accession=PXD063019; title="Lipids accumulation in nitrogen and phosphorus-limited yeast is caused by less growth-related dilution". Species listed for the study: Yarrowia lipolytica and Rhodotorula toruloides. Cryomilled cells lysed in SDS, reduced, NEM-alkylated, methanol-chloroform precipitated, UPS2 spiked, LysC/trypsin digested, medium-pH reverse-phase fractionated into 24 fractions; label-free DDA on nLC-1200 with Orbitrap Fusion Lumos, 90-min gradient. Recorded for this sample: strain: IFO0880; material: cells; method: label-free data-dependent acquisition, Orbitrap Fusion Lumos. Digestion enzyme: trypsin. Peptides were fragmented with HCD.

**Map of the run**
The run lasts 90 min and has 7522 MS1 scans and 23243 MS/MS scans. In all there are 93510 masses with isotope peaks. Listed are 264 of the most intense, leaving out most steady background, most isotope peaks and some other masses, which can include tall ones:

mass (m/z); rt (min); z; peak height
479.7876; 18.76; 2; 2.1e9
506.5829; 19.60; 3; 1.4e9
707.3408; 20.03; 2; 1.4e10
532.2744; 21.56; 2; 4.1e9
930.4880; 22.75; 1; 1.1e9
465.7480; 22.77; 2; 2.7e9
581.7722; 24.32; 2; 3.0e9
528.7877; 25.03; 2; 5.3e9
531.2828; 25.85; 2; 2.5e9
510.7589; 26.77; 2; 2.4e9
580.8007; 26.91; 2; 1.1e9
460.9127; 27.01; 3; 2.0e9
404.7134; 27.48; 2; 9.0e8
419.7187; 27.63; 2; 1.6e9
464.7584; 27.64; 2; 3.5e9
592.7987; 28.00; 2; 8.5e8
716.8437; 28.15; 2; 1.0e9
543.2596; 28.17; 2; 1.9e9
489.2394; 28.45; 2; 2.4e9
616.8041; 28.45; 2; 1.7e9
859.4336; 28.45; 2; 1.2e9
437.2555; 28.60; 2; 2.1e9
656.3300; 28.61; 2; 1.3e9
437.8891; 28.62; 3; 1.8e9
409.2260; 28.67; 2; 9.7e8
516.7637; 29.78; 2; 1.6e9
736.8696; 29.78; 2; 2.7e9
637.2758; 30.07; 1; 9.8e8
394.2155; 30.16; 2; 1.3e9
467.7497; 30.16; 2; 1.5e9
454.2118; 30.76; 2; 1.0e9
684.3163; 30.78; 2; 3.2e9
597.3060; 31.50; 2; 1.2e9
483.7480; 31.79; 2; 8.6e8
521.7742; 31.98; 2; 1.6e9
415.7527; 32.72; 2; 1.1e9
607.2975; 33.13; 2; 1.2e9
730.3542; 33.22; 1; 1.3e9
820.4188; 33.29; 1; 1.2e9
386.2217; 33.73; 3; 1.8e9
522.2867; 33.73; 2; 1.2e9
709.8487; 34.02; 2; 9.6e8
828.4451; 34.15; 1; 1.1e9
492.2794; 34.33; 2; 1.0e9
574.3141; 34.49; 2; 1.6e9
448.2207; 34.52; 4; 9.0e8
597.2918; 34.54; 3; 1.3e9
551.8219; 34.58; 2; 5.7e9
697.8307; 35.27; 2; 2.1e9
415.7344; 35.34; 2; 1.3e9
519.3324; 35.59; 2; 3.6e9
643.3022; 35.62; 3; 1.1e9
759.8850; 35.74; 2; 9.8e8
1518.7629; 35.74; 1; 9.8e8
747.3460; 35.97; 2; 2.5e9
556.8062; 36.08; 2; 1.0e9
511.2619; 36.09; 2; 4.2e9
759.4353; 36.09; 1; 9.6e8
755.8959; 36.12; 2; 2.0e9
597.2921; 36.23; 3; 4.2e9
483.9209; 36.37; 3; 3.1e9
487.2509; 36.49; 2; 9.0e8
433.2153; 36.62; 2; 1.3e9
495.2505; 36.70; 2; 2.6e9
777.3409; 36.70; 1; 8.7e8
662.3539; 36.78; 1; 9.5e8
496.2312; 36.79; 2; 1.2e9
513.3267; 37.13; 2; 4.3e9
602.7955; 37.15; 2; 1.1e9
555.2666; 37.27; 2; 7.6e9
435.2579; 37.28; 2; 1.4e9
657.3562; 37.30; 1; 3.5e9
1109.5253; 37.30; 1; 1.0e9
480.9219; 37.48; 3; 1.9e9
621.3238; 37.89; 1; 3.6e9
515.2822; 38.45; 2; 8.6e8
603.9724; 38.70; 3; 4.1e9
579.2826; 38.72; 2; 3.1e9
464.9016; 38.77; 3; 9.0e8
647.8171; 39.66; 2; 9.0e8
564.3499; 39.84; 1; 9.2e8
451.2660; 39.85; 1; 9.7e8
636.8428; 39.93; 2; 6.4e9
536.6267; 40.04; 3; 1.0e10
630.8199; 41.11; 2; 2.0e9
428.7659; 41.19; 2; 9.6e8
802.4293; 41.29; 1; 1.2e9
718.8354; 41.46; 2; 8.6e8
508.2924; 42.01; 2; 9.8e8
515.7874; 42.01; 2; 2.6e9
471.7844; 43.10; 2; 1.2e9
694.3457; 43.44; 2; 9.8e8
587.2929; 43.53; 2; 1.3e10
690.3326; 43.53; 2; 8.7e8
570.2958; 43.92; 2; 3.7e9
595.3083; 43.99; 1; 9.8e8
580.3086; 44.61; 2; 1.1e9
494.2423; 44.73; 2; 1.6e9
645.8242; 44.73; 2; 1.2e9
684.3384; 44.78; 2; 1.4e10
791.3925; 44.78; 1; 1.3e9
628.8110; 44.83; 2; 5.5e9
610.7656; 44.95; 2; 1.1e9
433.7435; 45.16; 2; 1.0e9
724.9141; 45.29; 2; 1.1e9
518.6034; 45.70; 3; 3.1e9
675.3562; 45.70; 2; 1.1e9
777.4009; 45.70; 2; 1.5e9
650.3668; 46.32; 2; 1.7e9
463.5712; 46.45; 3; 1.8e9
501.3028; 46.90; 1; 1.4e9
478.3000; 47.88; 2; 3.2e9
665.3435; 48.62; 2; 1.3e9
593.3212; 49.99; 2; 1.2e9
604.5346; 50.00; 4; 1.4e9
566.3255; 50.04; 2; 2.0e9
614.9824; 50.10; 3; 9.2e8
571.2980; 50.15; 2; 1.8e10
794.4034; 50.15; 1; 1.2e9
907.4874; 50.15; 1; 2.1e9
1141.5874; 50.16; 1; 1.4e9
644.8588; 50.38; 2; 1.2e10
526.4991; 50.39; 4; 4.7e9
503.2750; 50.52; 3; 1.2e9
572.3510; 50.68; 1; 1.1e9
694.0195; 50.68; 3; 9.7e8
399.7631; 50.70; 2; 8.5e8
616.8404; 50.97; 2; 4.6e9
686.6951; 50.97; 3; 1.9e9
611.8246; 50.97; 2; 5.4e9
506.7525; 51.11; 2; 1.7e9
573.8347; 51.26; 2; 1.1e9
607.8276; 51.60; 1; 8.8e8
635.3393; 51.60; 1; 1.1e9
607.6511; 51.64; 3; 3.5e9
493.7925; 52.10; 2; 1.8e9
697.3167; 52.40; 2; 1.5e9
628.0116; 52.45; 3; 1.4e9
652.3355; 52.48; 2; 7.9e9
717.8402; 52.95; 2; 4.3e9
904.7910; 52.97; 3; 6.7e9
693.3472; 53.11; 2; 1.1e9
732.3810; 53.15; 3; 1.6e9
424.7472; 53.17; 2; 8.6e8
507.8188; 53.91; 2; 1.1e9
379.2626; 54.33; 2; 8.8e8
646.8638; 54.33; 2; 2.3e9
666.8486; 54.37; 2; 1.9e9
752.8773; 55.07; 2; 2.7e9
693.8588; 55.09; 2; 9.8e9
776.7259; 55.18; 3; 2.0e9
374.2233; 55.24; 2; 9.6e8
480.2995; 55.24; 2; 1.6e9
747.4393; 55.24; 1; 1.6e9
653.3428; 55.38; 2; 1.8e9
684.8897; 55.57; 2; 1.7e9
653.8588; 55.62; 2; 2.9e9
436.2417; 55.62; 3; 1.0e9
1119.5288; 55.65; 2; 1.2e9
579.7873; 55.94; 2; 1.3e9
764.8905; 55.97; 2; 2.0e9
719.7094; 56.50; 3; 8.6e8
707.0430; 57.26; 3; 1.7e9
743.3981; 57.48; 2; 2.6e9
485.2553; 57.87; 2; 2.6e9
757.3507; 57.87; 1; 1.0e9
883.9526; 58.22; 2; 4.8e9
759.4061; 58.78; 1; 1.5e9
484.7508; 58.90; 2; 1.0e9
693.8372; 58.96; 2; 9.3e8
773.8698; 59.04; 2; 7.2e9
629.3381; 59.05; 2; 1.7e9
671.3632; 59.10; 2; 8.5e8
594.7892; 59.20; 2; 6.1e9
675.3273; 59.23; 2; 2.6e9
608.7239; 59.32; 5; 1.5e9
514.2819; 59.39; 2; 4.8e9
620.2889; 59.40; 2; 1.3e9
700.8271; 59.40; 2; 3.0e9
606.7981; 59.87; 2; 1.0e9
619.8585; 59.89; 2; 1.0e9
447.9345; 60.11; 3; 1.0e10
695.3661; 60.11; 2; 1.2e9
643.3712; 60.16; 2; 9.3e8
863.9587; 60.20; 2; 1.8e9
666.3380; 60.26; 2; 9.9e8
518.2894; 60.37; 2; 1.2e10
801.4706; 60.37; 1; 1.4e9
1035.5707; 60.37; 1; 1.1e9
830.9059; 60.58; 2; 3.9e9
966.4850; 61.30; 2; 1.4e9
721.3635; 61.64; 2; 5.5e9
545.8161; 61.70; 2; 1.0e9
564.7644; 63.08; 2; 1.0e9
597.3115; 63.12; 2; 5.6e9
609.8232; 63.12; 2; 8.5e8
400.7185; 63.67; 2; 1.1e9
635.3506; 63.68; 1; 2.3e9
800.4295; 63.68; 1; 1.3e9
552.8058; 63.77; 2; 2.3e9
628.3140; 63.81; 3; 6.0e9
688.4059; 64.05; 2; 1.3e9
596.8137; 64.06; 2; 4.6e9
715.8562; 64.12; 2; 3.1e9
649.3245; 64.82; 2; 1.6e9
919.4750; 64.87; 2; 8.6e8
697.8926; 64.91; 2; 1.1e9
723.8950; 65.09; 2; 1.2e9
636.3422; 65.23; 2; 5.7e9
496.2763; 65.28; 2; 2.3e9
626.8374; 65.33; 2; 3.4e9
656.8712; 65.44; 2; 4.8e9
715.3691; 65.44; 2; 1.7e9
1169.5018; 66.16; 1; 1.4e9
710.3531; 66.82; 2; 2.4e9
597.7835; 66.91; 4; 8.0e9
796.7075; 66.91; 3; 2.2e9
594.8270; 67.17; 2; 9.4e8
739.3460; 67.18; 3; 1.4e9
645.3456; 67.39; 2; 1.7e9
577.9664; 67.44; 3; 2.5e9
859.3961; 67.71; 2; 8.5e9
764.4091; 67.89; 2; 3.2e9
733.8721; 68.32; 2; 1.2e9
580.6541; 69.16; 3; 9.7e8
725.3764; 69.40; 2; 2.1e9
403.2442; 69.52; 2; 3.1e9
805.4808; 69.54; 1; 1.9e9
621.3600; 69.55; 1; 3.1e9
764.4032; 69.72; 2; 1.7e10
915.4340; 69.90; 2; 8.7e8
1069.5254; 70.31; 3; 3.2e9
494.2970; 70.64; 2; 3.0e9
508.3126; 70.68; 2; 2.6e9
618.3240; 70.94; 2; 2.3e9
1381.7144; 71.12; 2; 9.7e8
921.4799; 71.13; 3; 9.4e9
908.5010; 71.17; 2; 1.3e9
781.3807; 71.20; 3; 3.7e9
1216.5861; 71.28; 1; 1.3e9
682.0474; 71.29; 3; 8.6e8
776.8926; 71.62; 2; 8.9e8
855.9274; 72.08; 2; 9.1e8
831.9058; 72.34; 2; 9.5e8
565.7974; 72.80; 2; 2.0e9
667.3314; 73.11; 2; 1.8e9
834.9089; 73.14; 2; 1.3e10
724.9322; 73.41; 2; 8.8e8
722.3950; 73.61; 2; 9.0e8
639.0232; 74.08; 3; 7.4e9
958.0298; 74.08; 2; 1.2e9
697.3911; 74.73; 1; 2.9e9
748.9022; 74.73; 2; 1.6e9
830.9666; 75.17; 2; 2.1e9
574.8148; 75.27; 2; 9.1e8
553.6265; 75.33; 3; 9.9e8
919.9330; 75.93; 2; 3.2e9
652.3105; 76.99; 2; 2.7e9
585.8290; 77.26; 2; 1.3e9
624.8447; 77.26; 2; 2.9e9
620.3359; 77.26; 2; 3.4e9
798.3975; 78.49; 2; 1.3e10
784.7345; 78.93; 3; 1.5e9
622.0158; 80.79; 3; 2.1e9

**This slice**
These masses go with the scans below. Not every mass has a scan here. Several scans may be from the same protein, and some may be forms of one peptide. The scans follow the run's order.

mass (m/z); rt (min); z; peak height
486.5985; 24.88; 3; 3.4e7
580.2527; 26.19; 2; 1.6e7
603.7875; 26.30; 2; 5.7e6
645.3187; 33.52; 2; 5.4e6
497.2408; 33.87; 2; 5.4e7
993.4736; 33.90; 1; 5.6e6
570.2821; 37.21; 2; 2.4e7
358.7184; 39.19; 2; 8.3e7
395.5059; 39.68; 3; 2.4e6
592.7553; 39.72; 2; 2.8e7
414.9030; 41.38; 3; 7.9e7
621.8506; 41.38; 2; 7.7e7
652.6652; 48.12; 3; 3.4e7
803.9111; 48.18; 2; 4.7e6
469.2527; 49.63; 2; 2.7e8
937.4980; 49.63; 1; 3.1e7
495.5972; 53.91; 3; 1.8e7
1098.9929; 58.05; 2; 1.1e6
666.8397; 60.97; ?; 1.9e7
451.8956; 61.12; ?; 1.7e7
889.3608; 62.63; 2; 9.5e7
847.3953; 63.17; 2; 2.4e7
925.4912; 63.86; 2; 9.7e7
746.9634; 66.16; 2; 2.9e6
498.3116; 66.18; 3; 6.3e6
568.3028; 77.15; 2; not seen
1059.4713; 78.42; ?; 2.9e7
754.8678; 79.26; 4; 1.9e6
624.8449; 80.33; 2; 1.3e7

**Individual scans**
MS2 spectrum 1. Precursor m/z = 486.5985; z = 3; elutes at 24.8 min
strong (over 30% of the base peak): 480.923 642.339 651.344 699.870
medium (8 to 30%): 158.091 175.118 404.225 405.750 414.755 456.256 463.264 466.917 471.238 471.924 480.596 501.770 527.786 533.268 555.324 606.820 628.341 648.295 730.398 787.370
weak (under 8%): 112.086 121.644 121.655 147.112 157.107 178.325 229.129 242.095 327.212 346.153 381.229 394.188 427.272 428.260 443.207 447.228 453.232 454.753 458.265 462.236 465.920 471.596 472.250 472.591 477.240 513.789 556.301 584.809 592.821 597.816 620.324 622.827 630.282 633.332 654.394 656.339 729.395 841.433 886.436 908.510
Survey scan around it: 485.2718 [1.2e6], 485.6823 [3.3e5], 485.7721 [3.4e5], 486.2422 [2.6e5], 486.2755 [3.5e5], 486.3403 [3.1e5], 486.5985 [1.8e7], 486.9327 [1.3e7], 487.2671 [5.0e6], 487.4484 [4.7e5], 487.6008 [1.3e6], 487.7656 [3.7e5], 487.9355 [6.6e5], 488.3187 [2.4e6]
Candidate peptides: {"RGLEVVRDEGTAR": 0.99}
Assignments: 112.086 is R-17 immonium | 157.107 is y1-18 | 158.091 is y1-17 | 175.118 is y1 | 229.129 is y2-17 | 327.212 is b3 | 394.188 is y7-17^2+ | 404.225 is y4 | 405.750 is b7^2+ | 428.260 is a4 | 454.753 is b8-17^2+ | 456.256 is b4 | 463.264 is b8^2+ | 480.596 is p-18^3+ | 480.923 is p-17^3+ | 501.770 is y9^2+ | 527.786 is b9^2+ | 533.268 is y5 | 555.324 is b5 | 556.301 is b10^2+ | 597.816 is b11-18^2+ | 606.820 is b11^2+ | 622.827 is y11^2+ | 630.282 is y6-18 | 633.332 is b12-18^2+ | 642.339 is b12^2+ | 648.295 is y6 | 651.344 is y12^2+ | 654.394 is b6 | 729.395 is p^2+ | 787.370 is y7-17 | 886.436 is y8-17

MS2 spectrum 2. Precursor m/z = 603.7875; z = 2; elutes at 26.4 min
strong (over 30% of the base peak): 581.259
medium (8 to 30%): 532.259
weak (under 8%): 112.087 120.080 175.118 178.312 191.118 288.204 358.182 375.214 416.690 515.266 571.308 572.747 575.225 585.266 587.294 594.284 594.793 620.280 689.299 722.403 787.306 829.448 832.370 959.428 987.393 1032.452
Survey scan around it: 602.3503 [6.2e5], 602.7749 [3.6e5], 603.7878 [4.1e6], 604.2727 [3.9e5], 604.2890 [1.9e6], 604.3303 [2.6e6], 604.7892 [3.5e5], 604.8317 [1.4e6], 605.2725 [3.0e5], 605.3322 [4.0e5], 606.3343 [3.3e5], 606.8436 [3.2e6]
Candidate peptides: unknown

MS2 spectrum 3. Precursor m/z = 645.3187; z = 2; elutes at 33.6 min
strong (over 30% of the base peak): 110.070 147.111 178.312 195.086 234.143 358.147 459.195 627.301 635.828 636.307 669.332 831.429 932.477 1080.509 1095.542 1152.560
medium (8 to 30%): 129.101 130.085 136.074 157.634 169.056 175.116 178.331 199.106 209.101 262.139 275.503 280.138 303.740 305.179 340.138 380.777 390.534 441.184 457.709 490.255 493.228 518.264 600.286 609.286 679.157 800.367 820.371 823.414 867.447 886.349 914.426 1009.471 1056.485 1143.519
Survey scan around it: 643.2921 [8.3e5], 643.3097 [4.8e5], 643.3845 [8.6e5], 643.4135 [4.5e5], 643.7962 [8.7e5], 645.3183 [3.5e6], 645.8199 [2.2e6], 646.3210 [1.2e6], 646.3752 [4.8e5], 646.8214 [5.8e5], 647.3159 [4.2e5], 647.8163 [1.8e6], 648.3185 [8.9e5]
Candidate peptides: {"HGYTPLMNAASK": 0.99}
Assignments: 110.070 is H immonium | 129.101 is y1-18 | 130.085 is y1-17 | 136.074 is Y immonium | 147.111 is y1 | 195.086 is b2 | 199.106 is TP internal | 234.143 is y2 | 305.179 is y3 | 340.138 is b3-18 | 358.147 is b3 | 441.184 is b4-18 | 457.709 is b8^2+ | 459.195 is b4 | 490.255 is y5 | 493.228 is b9^2+ | 636.307 is p-18^2+ | 669.332 is b6 | 800.367 is b7 | 831.429 is y8 | 932.477 is y9 | 1056.485 is b10 | 1095.542 is y10 | 1143.519 is b11 | 1152.560 is y11

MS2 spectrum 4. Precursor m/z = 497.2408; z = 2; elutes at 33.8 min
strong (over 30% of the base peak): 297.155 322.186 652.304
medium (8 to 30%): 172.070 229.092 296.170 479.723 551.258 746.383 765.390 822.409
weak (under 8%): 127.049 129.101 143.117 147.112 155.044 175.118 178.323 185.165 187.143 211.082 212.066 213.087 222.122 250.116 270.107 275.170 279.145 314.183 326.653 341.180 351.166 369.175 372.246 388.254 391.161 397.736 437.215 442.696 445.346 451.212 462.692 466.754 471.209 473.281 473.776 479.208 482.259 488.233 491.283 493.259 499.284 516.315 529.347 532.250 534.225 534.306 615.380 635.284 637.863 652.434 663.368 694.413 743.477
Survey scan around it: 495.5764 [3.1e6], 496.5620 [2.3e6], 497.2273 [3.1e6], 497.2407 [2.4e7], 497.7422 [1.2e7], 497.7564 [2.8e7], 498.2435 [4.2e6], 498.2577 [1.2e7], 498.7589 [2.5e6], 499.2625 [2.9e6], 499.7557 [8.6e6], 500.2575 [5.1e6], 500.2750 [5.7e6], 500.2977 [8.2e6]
Candidate peptides: {"GNGITNDFR": 0.99}
Assignments: 155.044 is b2-17 | 172.070 is b2 | 175.118 is y1 | 211.082 is b3-18 | 212.066 is b3-17 | 229.092 is b3 | 322.186 is y2 | 326.653 is y5^2+ | 437.215 is y3 | 488.233 is p-18^2+ | 534.225 is y4-17 | 551.258 is y4 | 635.284 is y5-17 | 652.304 is y5 | 765.390 is y6 | 822.409 is y7

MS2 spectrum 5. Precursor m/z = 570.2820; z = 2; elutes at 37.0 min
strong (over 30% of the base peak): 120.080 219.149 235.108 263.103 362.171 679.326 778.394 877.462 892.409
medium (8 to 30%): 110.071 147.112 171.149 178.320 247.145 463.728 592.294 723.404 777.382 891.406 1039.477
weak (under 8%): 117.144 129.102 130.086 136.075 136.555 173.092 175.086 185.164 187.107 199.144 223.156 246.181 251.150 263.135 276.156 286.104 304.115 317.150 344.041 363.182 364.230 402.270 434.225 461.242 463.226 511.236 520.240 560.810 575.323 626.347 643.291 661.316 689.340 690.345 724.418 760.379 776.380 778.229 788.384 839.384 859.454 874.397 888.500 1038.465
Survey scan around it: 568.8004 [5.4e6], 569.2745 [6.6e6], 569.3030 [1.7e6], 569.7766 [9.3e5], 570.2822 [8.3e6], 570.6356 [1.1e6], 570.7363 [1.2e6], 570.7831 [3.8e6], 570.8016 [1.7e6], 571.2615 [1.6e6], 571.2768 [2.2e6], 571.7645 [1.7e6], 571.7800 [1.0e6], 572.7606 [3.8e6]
Candidate peptides: {"DFVVSGTASEK": 0.99}
Assignments: 120.080 is F immonium | 129.102 is y1-18 | 130.086 is y1-17 | 147.112 is y1 | 171.149 is VV-28 internal | 173.092 is TA internal | 187.107 is VS internal | 199.144 is VV internal | 219.149 is FV-28 internal | 235.108 is a2 | 247.145 is FV internal | 263.103 is b2 | 276.156 is y2 | 362.171 is b3 | 434.225 is y4 | 461.242 is b4 | 592.294 is y6 | 661.316 is y7-18 | 679.326 is y7 | 760.379 is y8-18 | 777.382 is b8 | 778.394 is y8 | 859.454 is y9-18 | 877.462 is y9

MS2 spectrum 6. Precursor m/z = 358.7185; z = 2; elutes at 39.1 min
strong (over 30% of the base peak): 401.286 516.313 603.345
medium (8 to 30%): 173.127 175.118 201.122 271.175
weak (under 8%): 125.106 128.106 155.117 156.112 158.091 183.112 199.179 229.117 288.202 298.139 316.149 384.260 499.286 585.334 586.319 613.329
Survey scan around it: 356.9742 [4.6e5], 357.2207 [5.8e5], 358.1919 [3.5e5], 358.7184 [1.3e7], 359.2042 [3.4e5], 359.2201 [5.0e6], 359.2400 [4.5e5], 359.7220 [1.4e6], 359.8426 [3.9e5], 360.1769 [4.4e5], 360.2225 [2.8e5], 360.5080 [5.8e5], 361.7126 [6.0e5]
Candidate peptides: none found

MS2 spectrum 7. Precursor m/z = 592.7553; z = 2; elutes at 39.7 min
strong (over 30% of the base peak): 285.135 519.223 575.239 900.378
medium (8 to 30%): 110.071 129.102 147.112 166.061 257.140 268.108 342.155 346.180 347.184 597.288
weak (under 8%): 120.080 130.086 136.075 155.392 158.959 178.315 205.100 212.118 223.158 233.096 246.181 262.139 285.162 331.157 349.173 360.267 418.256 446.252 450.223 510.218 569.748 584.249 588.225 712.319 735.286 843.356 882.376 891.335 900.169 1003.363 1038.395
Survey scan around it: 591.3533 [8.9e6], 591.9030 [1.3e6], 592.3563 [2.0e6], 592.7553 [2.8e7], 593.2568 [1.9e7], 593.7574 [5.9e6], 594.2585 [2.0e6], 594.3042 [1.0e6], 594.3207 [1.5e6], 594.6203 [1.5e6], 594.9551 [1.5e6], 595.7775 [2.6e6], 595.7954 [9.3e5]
Candidate peptides: {"FHGMDFTSDK": 0.99}
Assignments: 110.071 is H immonium | 120.080 is F immonium | 129.102 is y1-18 | 130.086 is y1-17 | 147.112 is y1 | 257.140 is a2 | 262.139 is y2 | 285.135 is b2 | 331.157 is y3-18 | 342.155 is b3 | 349.173 is y3 | 450.223 is y4 | 510.218 is y9-18^2+ | 519.223 is y9^2+ | 584.249 is p-17^2+ | 588.225 is b5 | 597.288 is y5 | 712.319 is y6 | 735.286 is b6 | 843.356 is y7 | 882.376 is y8-18 | 900.378 is y8 | 1038.395 is b9

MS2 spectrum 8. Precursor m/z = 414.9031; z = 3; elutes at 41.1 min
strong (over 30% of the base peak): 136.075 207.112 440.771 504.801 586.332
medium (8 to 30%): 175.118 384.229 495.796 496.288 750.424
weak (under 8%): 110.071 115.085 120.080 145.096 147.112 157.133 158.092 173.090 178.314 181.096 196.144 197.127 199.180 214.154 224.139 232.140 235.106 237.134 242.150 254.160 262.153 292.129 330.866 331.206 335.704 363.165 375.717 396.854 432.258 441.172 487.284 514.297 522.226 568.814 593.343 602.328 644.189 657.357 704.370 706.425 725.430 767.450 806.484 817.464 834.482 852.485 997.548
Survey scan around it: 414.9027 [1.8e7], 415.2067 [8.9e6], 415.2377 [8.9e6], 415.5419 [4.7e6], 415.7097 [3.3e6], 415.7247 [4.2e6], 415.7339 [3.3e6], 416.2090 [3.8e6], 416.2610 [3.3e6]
Candidate peptides: {"AYQLPRPIER": 0.99}
Assignments: 136.075 is Y immonium | 158.092 is y1-17 | 175.118 is y1 | 207.112 is a2 | 214.154 is QL-28 internal | 235.106 is b2 | 242.150 is QL internal | 254.160 is PR internal | 292.129 is YQ internal | 335.704 is y5^2+ | 363.165 is b3 | 375.717 is y6-17^2+ | 384.229 is y6^2+ | 432.258 is y7-17^2+ | 440.771 is y7^2+ | 495.796 is y8-18^2+ | 496.288 is y4-18 | 504.801 is y8^2+ | 514.297 is y4 | 586.332 is y9^2+ | 593.343 is PRPIE internal | 750.424 is y6-17 | 767.450 is y6

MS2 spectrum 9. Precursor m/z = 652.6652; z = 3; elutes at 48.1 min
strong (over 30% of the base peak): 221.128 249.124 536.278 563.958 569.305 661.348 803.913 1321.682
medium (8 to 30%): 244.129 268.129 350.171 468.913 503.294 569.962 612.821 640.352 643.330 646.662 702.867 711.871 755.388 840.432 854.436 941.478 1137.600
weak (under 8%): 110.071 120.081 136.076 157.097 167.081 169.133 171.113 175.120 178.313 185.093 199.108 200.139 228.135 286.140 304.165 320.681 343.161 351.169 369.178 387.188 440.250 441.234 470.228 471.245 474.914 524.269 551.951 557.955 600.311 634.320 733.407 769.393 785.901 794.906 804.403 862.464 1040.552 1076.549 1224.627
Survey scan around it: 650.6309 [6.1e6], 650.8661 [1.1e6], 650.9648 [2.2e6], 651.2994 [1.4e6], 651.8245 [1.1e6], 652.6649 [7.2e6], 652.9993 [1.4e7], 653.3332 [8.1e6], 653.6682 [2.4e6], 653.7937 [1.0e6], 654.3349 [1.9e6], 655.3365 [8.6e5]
Candidate peptides: {"TFTPSTPSPVTAEHGLSAR": 0.99}
Assignments: 110.071 is H immonium | 120.081 is F immonium | 157.097 is PS-28 internal | 167.081 is PS-18 internal | 171.113 is GL internal | 175.120 is y1 | 185.093 is PS internal | 199.108 is TP internal | 221.128 is a2 | 249.124 is b2 | 268.129 is TPS-18 internal | 286.140 is TPS internal | 320.681 is y6^2+ | 350.171 is b3 | 387.188 is TPST internal | 470.228 is PSTPS internal | 471.245 is y9^2+ | 503.294 is y5 | 536.278 is y16^3+ | 569.305 is y11^2+ | 569.962 is y17^3+ | 612.821 is y12^2+ | 640.352 is y6 | 646.662 is p-18^3+ | 661.348 is y13^2+ | 702.867 is y14-18^2+ | 711.871 is y14^2+ | 755.388 is y15^2+ | 769.393 is y7 | 794.906 is y16-18^2+ | 803.913 is y16^2+ | 840.432 is y8 | 854.436 is y17^2+ | 941.478 is y9 | 1040.552 is y10 | 1137.600 is y11 | 1224.627 is y12 | 1321.682 is y13

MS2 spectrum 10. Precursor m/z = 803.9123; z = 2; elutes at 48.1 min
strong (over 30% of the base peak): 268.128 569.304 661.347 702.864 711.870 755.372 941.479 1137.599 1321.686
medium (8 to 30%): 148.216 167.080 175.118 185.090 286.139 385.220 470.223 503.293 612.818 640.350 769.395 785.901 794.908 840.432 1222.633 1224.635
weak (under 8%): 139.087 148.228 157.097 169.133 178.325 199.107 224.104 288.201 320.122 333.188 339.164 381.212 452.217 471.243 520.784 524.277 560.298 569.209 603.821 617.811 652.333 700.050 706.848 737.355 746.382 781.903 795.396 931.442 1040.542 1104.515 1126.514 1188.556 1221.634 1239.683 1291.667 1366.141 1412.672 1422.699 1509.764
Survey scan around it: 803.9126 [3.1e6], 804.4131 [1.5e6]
Compared with scan 9, this peptide measures about 349.16 Da lighter. The peaks in common include scan 9's y10, y11, y11^2+, y12, y12^2+, y13, y13^2+ and y14^2+.
Candidate peptides: {"PSTPSPVTAEHGLSAR": 0.99}
Assignments: 157.097 is a2 | 167.080 is b2-18 | 175.118 is y1 | 185.090 is b2 | 199.107 is TP internal | 268.128 is b3-18 | 286.139 is b3 | 333.188 is y3 | 381.212 is PSPV internal | 452.217 is b5-18 | 470.223 is b5 | 471.243 is y9^2+ | 503.293 is y5 | 520.784 is y10^2+ | 560.298 is y11-18^2+ | 569.304 is y11^2+ | 603.821 is y12-18^2+ | 612.818 is y12^2+ | 640.350 is y6 | 652.333 is y13-18^2+ | 661.347 is y13^2+ | 702.864 is y14-18^2+ | 711.870 is y14^2+ | 746.382 is y15-18^2+ | 769.395 is y7 | 794.908 is p-18^2+ | 795.396 is p-17^2+ | 840.432 is y8 | 941.479 is y9 | 1040.542 is y10 | 1137.599 is y11 | 1224.635 is y12 | 1321.686 is y13 | 1509.764 is y15

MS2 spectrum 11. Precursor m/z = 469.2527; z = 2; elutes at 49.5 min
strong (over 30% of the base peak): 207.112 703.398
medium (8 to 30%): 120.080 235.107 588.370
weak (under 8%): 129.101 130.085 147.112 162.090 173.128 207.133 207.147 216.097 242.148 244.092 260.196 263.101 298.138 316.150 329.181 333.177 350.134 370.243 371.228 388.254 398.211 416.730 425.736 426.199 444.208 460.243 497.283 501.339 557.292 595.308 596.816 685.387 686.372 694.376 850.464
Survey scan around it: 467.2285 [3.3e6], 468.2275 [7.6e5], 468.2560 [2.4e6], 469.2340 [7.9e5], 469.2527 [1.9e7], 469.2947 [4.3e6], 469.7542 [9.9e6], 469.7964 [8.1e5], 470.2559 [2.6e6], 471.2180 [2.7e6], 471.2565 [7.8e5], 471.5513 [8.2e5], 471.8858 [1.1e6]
Candidate peptides: {"SFDSLQLK": 0.99}
Assignments: 120.080 is F immonium | 129.101 is y1-18 | 130.085 is y1-17 | 147.112 is y1 | 207.112 is a2 | 235.107 is b2 | 242.148 is LQ internal | 260.196 is y2 | 263.101 is FD internal | 298.138 is DSL-18 internal | 316.150 is DSL internal | 329.181 is SLQ internal | 350.134 is b3 | 370.243 is y3-18 | 371.228 is y3-17 | 388.254 is y3 | 416.730 is y7-18^2+ | 425.736 is y7^2+ | 444.208 is DSLQ internal | 460.243 is p-18^2+ | 501.339 is y4 | 588.370 is y5 | 685.387 is y6-18 | 686.372 is y6-17 | 703.398 is y6 | 850.464 is y7

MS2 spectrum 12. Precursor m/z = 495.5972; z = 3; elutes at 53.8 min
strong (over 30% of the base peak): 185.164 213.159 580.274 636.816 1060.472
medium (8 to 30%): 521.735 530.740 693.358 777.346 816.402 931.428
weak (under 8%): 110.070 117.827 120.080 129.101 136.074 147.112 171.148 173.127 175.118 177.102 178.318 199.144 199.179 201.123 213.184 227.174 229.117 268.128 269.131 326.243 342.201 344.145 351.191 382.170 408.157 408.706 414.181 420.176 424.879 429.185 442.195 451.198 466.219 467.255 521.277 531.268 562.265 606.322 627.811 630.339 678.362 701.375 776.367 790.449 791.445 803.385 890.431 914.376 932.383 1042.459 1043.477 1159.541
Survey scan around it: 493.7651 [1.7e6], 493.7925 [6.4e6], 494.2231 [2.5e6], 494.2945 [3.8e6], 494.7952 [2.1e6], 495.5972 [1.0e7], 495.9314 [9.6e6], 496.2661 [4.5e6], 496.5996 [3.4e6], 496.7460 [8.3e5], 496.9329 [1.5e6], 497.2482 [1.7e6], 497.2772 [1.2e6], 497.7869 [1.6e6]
Candidate peptides: {"VLLVEDDAVC[+125.0477]RK": 0.99}
Assignments: 129.101 is y1-18 | 147.112 is y1 | 185.164 is a2 | 199.179 is LL-28 internal | 201.123 is VE-28 internal | 213.159 is b2 | 227.174 is LL internal | 229.117 is VE internal | 326.243 is b3 | 342.201 is LVE internal | 344.145 is VED internal | 351.191 is y5^2+ | 408.706 is y6^2+ | 424.879 is y10^3+ | 466.219 is y7^2+ | 521.735 is y8-18^2+ | 530.740 is y8^2+ | 531.268 is y3 | 580.274 is y9^2+ | 627.811 is y10-18^2+ | 630.339 is y4 | 636.816 is y10^2+ | 693.358 is y11^2+ | 701.375 is y5 | 816.402 is y6 | 931.428 is y7 | 1042.459 is y8-18 | 1060.472 is y8 | 1159.541 is y9

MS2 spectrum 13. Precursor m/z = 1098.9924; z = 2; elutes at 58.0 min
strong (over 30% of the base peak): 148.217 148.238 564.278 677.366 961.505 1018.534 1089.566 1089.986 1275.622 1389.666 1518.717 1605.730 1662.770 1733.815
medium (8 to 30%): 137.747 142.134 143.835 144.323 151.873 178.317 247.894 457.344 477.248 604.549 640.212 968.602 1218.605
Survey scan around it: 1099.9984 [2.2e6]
Candidate peptides: {"TGSSMAGSENGEAGGGGLLSGSWK": 0.99}
Assignments: 477.248 is y4 | 564.278 is y5 | 677.366 is y6 | 961.505 is y10 | 1018.534 is y11 | 1089.566 is y12 | 1089.986 is p-18^2+ | 1218.605 is y13 | 1275.622 is y14 | 1389.666 is y15 | 1518.717 is y16 | 1605.730 is y17 | 1662.770 is y18 | 1733.815 is y19

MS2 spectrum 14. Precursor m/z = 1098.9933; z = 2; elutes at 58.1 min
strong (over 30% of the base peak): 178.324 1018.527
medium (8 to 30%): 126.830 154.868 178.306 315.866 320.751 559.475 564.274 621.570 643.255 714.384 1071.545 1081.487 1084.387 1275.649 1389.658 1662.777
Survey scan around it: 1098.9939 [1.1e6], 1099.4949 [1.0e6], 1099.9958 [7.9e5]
The same precursor as scan 13 and at about the same time. Shared peaks include scan 13's y5, y11, y14, y15 and y18.
Candidate peptides: {"TGSSMAGSENGEAGGGGLLSGSWK": 0.60}
Assignments: 564.274 is y5 | 1018.527 is y11 | 1071.545 is y12-18 | 1275.649 is y14 | 1389.658 is y15 | 1662.777 is y18

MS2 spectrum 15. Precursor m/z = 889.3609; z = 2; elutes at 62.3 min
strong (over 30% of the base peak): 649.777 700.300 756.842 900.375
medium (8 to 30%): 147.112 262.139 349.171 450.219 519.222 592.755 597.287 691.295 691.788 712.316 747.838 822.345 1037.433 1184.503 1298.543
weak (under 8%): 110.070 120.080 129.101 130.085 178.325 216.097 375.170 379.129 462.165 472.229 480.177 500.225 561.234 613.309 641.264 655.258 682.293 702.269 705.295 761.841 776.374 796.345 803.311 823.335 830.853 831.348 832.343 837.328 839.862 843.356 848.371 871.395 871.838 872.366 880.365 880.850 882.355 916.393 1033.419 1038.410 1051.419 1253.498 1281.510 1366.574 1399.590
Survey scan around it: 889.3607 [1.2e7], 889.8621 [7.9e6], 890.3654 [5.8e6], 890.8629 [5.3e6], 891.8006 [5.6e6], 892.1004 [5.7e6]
Against scan 7, this peptide measures about 593.21 Da heavier. Recurring here: that scan's y2, y3, y4, y5, y6, y7, y8 and y9^2+.
Candidate peptides: {"NC[+47.9847]LTNFHGMDFTSDK": 0.90}
Assignments: 110.070 is H immonium | 120.080 is F immonium | 129.101 is y1-18 | 130.085 is y1-17 | 147.112 is y1 | 216.097 is TN internal | 262.139 is y2 | 349.171 is y3 | 379.129 is b3 | 450.219 is y4 | 462.165 is b4-18 | 480.177 is b4 | 500.225 is TNFH internal | 519.222 is y9^2+ | 592.755 is y10^2+ | 597.287 is y5 | 641.264 is y11-17^2+ | 649.777 is y11^2+ | 691.295 is y12-18^2+ | 691.788 is y12-17^2+ | 700.300 is y12^2+ | 712.316 is y6 | 747.838 is y13-18^2+ | 756.842 is y13^2+ | 823.335 is y14-18^2+ | 832.343 is y14^2+ | 843.356 is y7 | 880.850 is p-17^2+ | 900.375 is y8 | 1037.433 is y9 | 1184.503 is y10 | 1281.510 is y11-17 | 1298.543 is y11 | 1399.590 is y12

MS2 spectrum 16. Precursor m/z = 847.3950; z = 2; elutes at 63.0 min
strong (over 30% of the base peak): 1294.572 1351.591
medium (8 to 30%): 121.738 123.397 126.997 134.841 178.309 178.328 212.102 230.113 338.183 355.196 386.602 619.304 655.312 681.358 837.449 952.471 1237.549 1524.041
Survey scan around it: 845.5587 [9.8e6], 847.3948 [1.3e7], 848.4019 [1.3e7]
Candidate peptides: {"AGTLGGGC[+125.0477]DGVLTEYR": 0.99}
Assignments: 212.102 is b3-18 | 230.113 is b3 | 338.183 is y2 | 681.358 is y5 | 837.449 is y7 | 952.471 is y8 | 1237.549 is y10 | 1294.572 is y11 | 1351.591 is y12

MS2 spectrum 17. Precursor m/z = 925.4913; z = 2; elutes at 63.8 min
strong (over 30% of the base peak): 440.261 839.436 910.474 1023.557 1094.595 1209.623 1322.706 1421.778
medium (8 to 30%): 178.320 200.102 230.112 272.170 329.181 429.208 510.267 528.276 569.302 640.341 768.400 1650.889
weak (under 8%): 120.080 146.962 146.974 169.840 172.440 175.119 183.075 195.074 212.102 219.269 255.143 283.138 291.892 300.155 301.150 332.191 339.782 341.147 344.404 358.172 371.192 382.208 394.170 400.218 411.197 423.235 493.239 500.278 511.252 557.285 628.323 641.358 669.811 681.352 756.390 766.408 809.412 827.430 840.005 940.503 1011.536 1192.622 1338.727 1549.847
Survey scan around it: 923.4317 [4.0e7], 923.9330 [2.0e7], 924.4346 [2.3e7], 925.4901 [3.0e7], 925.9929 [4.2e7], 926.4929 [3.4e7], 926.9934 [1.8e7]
Candidate peptides: {"AQTQVLDALAAQAEPAPR": 0.99}
Assignments: 175.119 is y1 | 183.075 is b2-17 | 200.102 is b2 | 212.102 is QT-18 internal | 230.112 is QT internal | 255.143 is y2-17 | 272.170 is y2 | 283.138 is b3-18 | 300.155 is LDA internal | 301.150 is b3 | 329.181 is TQV internal | 358.172 is QTQ internal | 371.192 is DALA internal | 411.197 is b4-18 | 423.235 is y4-17 | 429.208 is b4 | 440.261 is y4 | 510.267 is b5-18 | 511.252 is b5-17 | 528.276 is b5 | 569.302 is y5 | 640.341 is y6 | 641.358 is b6 | 756.390 is b7 | 766.408 is y15-18^2+ | 768.400 is y7 | 809.412 is b8-18 | 827.430 is b8 | 839.436 is y8 | 910.474 is y9 | 940.503 is b9 | 1011.536 is b10 | 1023.557 is y10 | 1094.595 is y11 | 1192.622 is b12-18 | 1209.623 is y12 | 1322.706 is y13 | 1421.778 is y14 | 1549.847 is y15 | 1650.889 is y16

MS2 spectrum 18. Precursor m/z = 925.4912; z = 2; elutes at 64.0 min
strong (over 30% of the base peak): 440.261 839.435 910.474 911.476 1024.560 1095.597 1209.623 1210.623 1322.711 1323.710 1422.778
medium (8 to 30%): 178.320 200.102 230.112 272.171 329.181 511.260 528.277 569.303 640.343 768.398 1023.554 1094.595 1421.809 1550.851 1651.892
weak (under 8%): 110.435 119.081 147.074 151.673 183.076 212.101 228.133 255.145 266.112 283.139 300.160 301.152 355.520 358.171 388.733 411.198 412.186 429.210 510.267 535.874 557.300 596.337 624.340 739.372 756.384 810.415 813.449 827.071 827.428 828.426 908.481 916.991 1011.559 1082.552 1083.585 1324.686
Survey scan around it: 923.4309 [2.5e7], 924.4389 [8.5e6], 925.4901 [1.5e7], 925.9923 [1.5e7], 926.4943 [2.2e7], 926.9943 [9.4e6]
The same precursor as scan 17 and at about the same time. Recurring here: scan 17's y6, y7, y8, y9, y10, y11, y12 and y13.
Candidate peptides: {"AQTQVLDALAAQAEPAPR": 0.99}
Assignments: 183.076 is b2-17 | 200.102 is b2 | 212.101 is QT-18 internal | 228.133 is QV internal | 230.112 is QT internal | 255.145 is y2-17 | 272.171 is y2 | 283.139 is b3-18 | 301.152 is b3 | 329.181 is TQV internal | 358.171 is QTQ internal | 411.198 is b4-18 | 412.186 is b4-17 | 429.210 is b4 | 440.261 is y4 | 510.267 is b5-18 | 511.260 is b5-17 | 528.277 is b5 | 569.303 is y5 | 624.340 is b6-17 | 640.343 is y6 | 739.372 is b7-17 | 756.384 is b7 | 768.398 is y7 | 827.428 is b8 | 828.426 is b8 isotope | 839.435 is y8 | 910.474 is y9 | 911.476 is y9 isotope | 916.991 is p-17^2+ | 1011.559 is b10 | 1023.554 is y10 | 1024.560 is y10 isotope | 1094.595 is y11 | 1095.597 is y11 isotope | 1209.623 is y12 | 1210.623 is b12 | 1322.711 is y13

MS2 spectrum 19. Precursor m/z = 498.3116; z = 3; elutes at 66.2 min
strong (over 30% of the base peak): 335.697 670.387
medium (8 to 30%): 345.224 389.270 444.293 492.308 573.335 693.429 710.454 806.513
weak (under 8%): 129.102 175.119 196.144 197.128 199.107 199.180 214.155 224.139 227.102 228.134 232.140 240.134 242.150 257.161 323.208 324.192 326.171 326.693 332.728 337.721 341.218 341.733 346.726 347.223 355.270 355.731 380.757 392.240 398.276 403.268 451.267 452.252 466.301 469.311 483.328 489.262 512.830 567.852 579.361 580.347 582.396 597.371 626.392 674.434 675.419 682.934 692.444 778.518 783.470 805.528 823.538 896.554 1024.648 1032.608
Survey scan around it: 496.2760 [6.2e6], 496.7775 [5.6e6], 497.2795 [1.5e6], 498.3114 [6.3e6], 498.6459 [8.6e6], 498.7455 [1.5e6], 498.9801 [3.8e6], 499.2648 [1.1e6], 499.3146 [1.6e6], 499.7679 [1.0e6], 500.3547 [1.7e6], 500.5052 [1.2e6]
Candidate peptides: {"QLVQKLIPEVIGR": 0.99}
Assignments: 175.119 is y1 | 199.107 is PE-28 internal | 214.155 is a2 | 224.139 is b2-18 | 227.102 is PE internal | 228.134 is VQ internal | 232.140 is y2 | 242.150 is b2 | 257.161 is QK internal | 323.208 is b3-18 | 324.192 is b3-17 | 326.171 is PEV internal | 326.693 is y6-18^2+ | 335.697 is y6^2+ | 341.218 is b3 | 345.224 is y3 | 346.726 is b6-18^2+ | 355.270 is KLI internal | 355.731 is b6^2+ | 392.240 is y7^2+ | 403.268 is b7-18^2+ | 444.293 is y4 | 451.267 is b4-18 | 452.252 is b4-17 | 469.311 is LVQK internal | 483.328 is QKLI internal | 492.308 is p-18^3+ | 512.830 is y9^2+ | 567.852 is y10-18^2+ | 573.335 is y5 | 579.361 is b5-18 | 580.347 is b5-17 | 597.371 is b5 | 626.392 is y11^2+ | 670.387 is y6 | 682.934 is y12^2+ | 692.444 is b6-18 | 693.429 is b6-17 | 710.454 is b6 | 783.470 is y7 | 805.528 is b7-18 | 806.513 is b7-17 | 823.538 is b7 | 896.554 is y8 | 1024.648 is y9 | 1032.608 is b9-17

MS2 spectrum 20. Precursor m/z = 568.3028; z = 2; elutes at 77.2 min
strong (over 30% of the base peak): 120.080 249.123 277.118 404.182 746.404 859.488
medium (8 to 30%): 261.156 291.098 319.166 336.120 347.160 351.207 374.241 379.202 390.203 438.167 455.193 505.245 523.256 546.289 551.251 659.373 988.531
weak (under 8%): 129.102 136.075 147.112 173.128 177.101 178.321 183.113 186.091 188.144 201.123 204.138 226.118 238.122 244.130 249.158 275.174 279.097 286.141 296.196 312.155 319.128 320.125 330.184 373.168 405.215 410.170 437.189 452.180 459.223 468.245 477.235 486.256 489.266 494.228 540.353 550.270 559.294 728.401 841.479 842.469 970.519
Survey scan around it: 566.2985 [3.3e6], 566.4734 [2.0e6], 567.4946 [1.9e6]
Candidate peptides: {"FELSLGDLNK": 0.99}
Assignments: 120.080 is F immonium | 129.102 is y1-18 | 147.112 is y1 | 173.128 is LS-28 internal | 183.113 is LS-18 internal | 201.123 is LS internal | 244.130 is y2-17 | 249.123 is a2 | 261.156 is y2 | 277.118 is b2 | 286.141 is LGD internal | 374.241 is y3 | 390.203 is b3 | 459.223 is b4-18 | 477.235 is b4 | 486.256 is y9-17^2+ | 489.266 is y4 | 546.289 is y5 | 559.294 is p-18^2+ | 659.373 is y6 | 728.401 is y7-18 | 746.404 is y7 | 841.479 is y8-18 | 842.469 is y8-17 | 859.488 is y8 | 970.519 is y9-18 | 988.531 is y9

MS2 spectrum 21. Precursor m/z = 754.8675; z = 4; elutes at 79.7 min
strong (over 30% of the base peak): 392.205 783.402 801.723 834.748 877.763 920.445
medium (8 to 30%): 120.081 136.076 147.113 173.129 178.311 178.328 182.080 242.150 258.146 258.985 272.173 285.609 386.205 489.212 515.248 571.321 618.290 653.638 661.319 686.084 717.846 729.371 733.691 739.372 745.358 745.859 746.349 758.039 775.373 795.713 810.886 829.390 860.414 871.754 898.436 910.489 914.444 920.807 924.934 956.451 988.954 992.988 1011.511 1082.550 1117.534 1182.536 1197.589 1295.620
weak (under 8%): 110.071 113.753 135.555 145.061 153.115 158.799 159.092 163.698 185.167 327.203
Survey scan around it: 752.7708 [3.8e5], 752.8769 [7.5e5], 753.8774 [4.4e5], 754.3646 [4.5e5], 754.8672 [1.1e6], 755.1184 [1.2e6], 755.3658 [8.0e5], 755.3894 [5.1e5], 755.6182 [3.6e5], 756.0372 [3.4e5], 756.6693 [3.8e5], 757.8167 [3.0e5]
Candidate peptides: {"SGLQEVMMRPPDLN[+0.9840]HLDALDPDAVEPR": 0.90}
Assignments: 110.071 is H immonium | 145.061 is b2 | 242.150 is LQ internal | 258.146 is b3 | 272.173 is y2 | 386.205 is b4 | 392.205 is y7^2+ | 515.248 is b5 | 571.321 is y5 | 745.358 is b7 | 758.039 is y20^3+ | 783.402 is y7 | 801.723 is y21^3+ | 834.748 is y22^3+ | 877.763 is y23^3+ | 898.436 is y8 | 920.445 is y24^3+ | 992.988 is y18^2+ | 1011.511 is y9 | 1082.550 is y10 | 1117.534 is b20^2+ | 1197.589 is y11

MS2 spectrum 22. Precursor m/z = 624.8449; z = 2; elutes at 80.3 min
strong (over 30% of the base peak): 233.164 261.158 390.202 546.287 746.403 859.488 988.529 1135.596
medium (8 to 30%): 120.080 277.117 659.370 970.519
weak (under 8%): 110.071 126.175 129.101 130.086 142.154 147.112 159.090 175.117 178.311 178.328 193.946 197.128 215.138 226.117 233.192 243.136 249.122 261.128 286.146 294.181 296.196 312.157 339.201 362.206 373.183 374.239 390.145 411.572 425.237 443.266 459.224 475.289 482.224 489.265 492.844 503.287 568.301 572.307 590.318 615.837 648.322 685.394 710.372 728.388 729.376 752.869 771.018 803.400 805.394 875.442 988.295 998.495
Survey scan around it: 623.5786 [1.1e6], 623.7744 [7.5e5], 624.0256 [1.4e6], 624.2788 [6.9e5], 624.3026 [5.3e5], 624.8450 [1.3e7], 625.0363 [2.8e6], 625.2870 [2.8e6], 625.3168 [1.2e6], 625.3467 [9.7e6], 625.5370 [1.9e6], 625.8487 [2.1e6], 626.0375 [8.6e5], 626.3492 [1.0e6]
Relative to scan 20, the neutral mass is about 113.08 Da heavier. The peaks in common include that scan's y1, y3, y4, y5, y6, y7 and y8. Shifted by that mass: that scan's b2 to 390.202 (b3 here), b3 to 503.287 (b4 here), b4 to 590.318 (b5 here).
Candidate peptides: {"IFELSLGDLNK": 0.99}
Assignments: 120.080 is F immonium | 129.101 is y1-18 | 130.086 is y1-17 | 147.112 is y1 | 215.138 is EL-28 internal | 233.164 is a2 | 243.136 is EL internal | 249.122 is FE-28 internal | 261.158 is b2 | 277.117 is FE internal | 362.206 is a3 | 374.239 is y3 | 390.202 is b3 | 475.289 is a4 | 489.265 is y4 | 503.287 is b4 | 546.287 is y5 | 568.301 is y10^2+ | 572.307 is b5-18 | 590.318 is b5 | 615.837 is p-18^2+ | 659.370 is y6 | 685.394 is b6-18 | 728.388 is y7-18 | 729.376 is y7-17 | 746.403 is y7 | 859.488 is y8 | 875.442 is b8 | 970.519 is b9-18 | 988.529 is b9 | 1135.596 is y10

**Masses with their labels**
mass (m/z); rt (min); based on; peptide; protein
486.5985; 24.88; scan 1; RGLEVVRDEGTAR; Two-component response regulator (A0A511KMX2)
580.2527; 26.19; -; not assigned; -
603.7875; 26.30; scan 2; not assigned; -
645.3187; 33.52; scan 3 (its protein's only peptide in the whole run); HGYTPLMNAASK; FGENESH: predicted gene_9.412 protein (A0A0K3CL74) (rests on one peptide)
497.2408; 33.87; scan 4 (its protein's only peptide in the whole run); GNGITNDFR; 4-amino-5-hydroxymethyl-2-methylpyrimidine phosphate synthase (A0A0K3CR45) (rests on one peptide)
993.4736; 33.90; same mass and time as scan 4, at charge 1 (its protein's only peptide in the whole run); GNGITNDFR; 4-amino-5-hydroxymethyl-2-methylpyrimidine phosphate synthase (A0A0K3CR45) (rests on one peptide)
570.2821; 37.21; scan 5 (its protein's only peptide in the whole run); DFVVSGTASEK; Proteasome subunit beta (A0A061AVP2) (rests on one peptide)
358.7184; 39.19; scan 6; not assigned; -
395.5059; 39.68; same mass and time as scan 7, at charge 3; FHGMDFTSDK; RPS1
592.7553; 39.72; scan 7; FHGMDFTSDK; RPS1
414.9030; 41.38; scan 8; AYQLPRPIER; Small ribosomal subunit protein mS29 (A0A2T0A3E7)
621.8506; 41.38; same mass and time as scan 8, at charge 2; AYQLPRPIER; Small ribosomal subunit protein mS29 (A0A2T0A3E7)
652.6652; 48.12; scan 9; TFTPSTPSPVTAEHGLSAR; Proteophosphoglycan 5 (A0A2T0A5K0)
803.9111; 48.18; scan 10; PSTPSPVTAEHGLSAR; Proteophosphoglycan 5 (A0A2T0A5K0)
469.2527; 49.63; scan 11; SFDSLQLK; GroES (Chaperonin 10)-like protein (A0A2T0A3L9)
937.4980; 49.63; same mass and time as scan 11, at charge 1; SFDSLQLK; GroES (Chaperonin 10)-like protein (A0A2T0A3L9)
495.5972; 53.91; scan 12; VLLVEDDAVC[+125.0477]RK; Two-component response regulator (A0A511KMX2)
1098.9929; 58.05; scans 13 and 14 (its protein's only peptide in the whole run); TGSSMAGSENGEAGGGGLLSGSWK; Uncharacterized protein (A0A2T0A3E3) (rests on one peptide)
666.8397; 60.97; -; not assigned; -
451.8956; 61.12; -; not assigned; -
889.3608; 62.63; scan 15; NC[+47.9847]LTNFHGMDFTSDK; RPS1
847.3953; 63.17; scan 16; AGTLGGGC[+125.0477]DGVLTEYR; GroES (Chaperonin 10)-like protein (A0A2T0A3L9)
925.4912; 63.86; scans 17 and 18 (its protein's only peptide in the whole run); AQTQVLDALAAQAEPAPR; a variant or close relative of RHTO0S20e02102g1_1 (A0A061BFQ1) (rests on one peptide)
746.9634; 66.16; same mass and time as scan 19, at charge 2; QLVQKLIPEVIGR; RPS1
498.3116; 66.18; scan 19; QLVQKLIPEVIGR; RPS1
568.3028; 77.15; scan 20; FELSLGDLNK; RPS1
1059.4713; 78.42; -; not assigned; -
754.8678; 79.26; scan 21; SGLQEVMMRPPDLN[+0.9840]HLDALDPDAVEPR; Small ribosomal subunit protein mS29 (A0A2T0A3E7)
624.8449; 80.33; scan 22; IFELSLGDLNK; RPS1

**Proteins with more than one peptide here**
- Scans 1 and 12: 2 peptides of Two-component response regulator (Rt10032_c16g5746, A0A511KMX2). These scans cover residues 514-525 and 697-709 of its 1131 residues.
- Scans 7, 15, 19, 20 and 22: 5 peptides of Small ribosomal subunit protein eS1 (RPS1, A0A2T0A0D2). These scans cover residues 65-75, 95-109 and 183-195 of its 257 residues.
- Scans 8 and 21: 2 peptides of Small ribosomal subunit protein mS29 (AAT19DRAFT_16410, A0A2T0A3E7). These scans cover residues 63-89 and 107-116 of its 445 residues.
- Scans 9 and 10: 2 peptides of Proteophosphoglycan 5 (AAT19DRAFT_15959, A0A2T0A5K0). These scans cover residues 101-119 of its 997 residues.
- Scans 11 and 16: 2 peptides of GroES (Chaperonin 10)-like protein (AAT19DRAFT_16517, A0A2T0A3L9). These scans cover residues 21-28 and 116-131 of its 363 residues.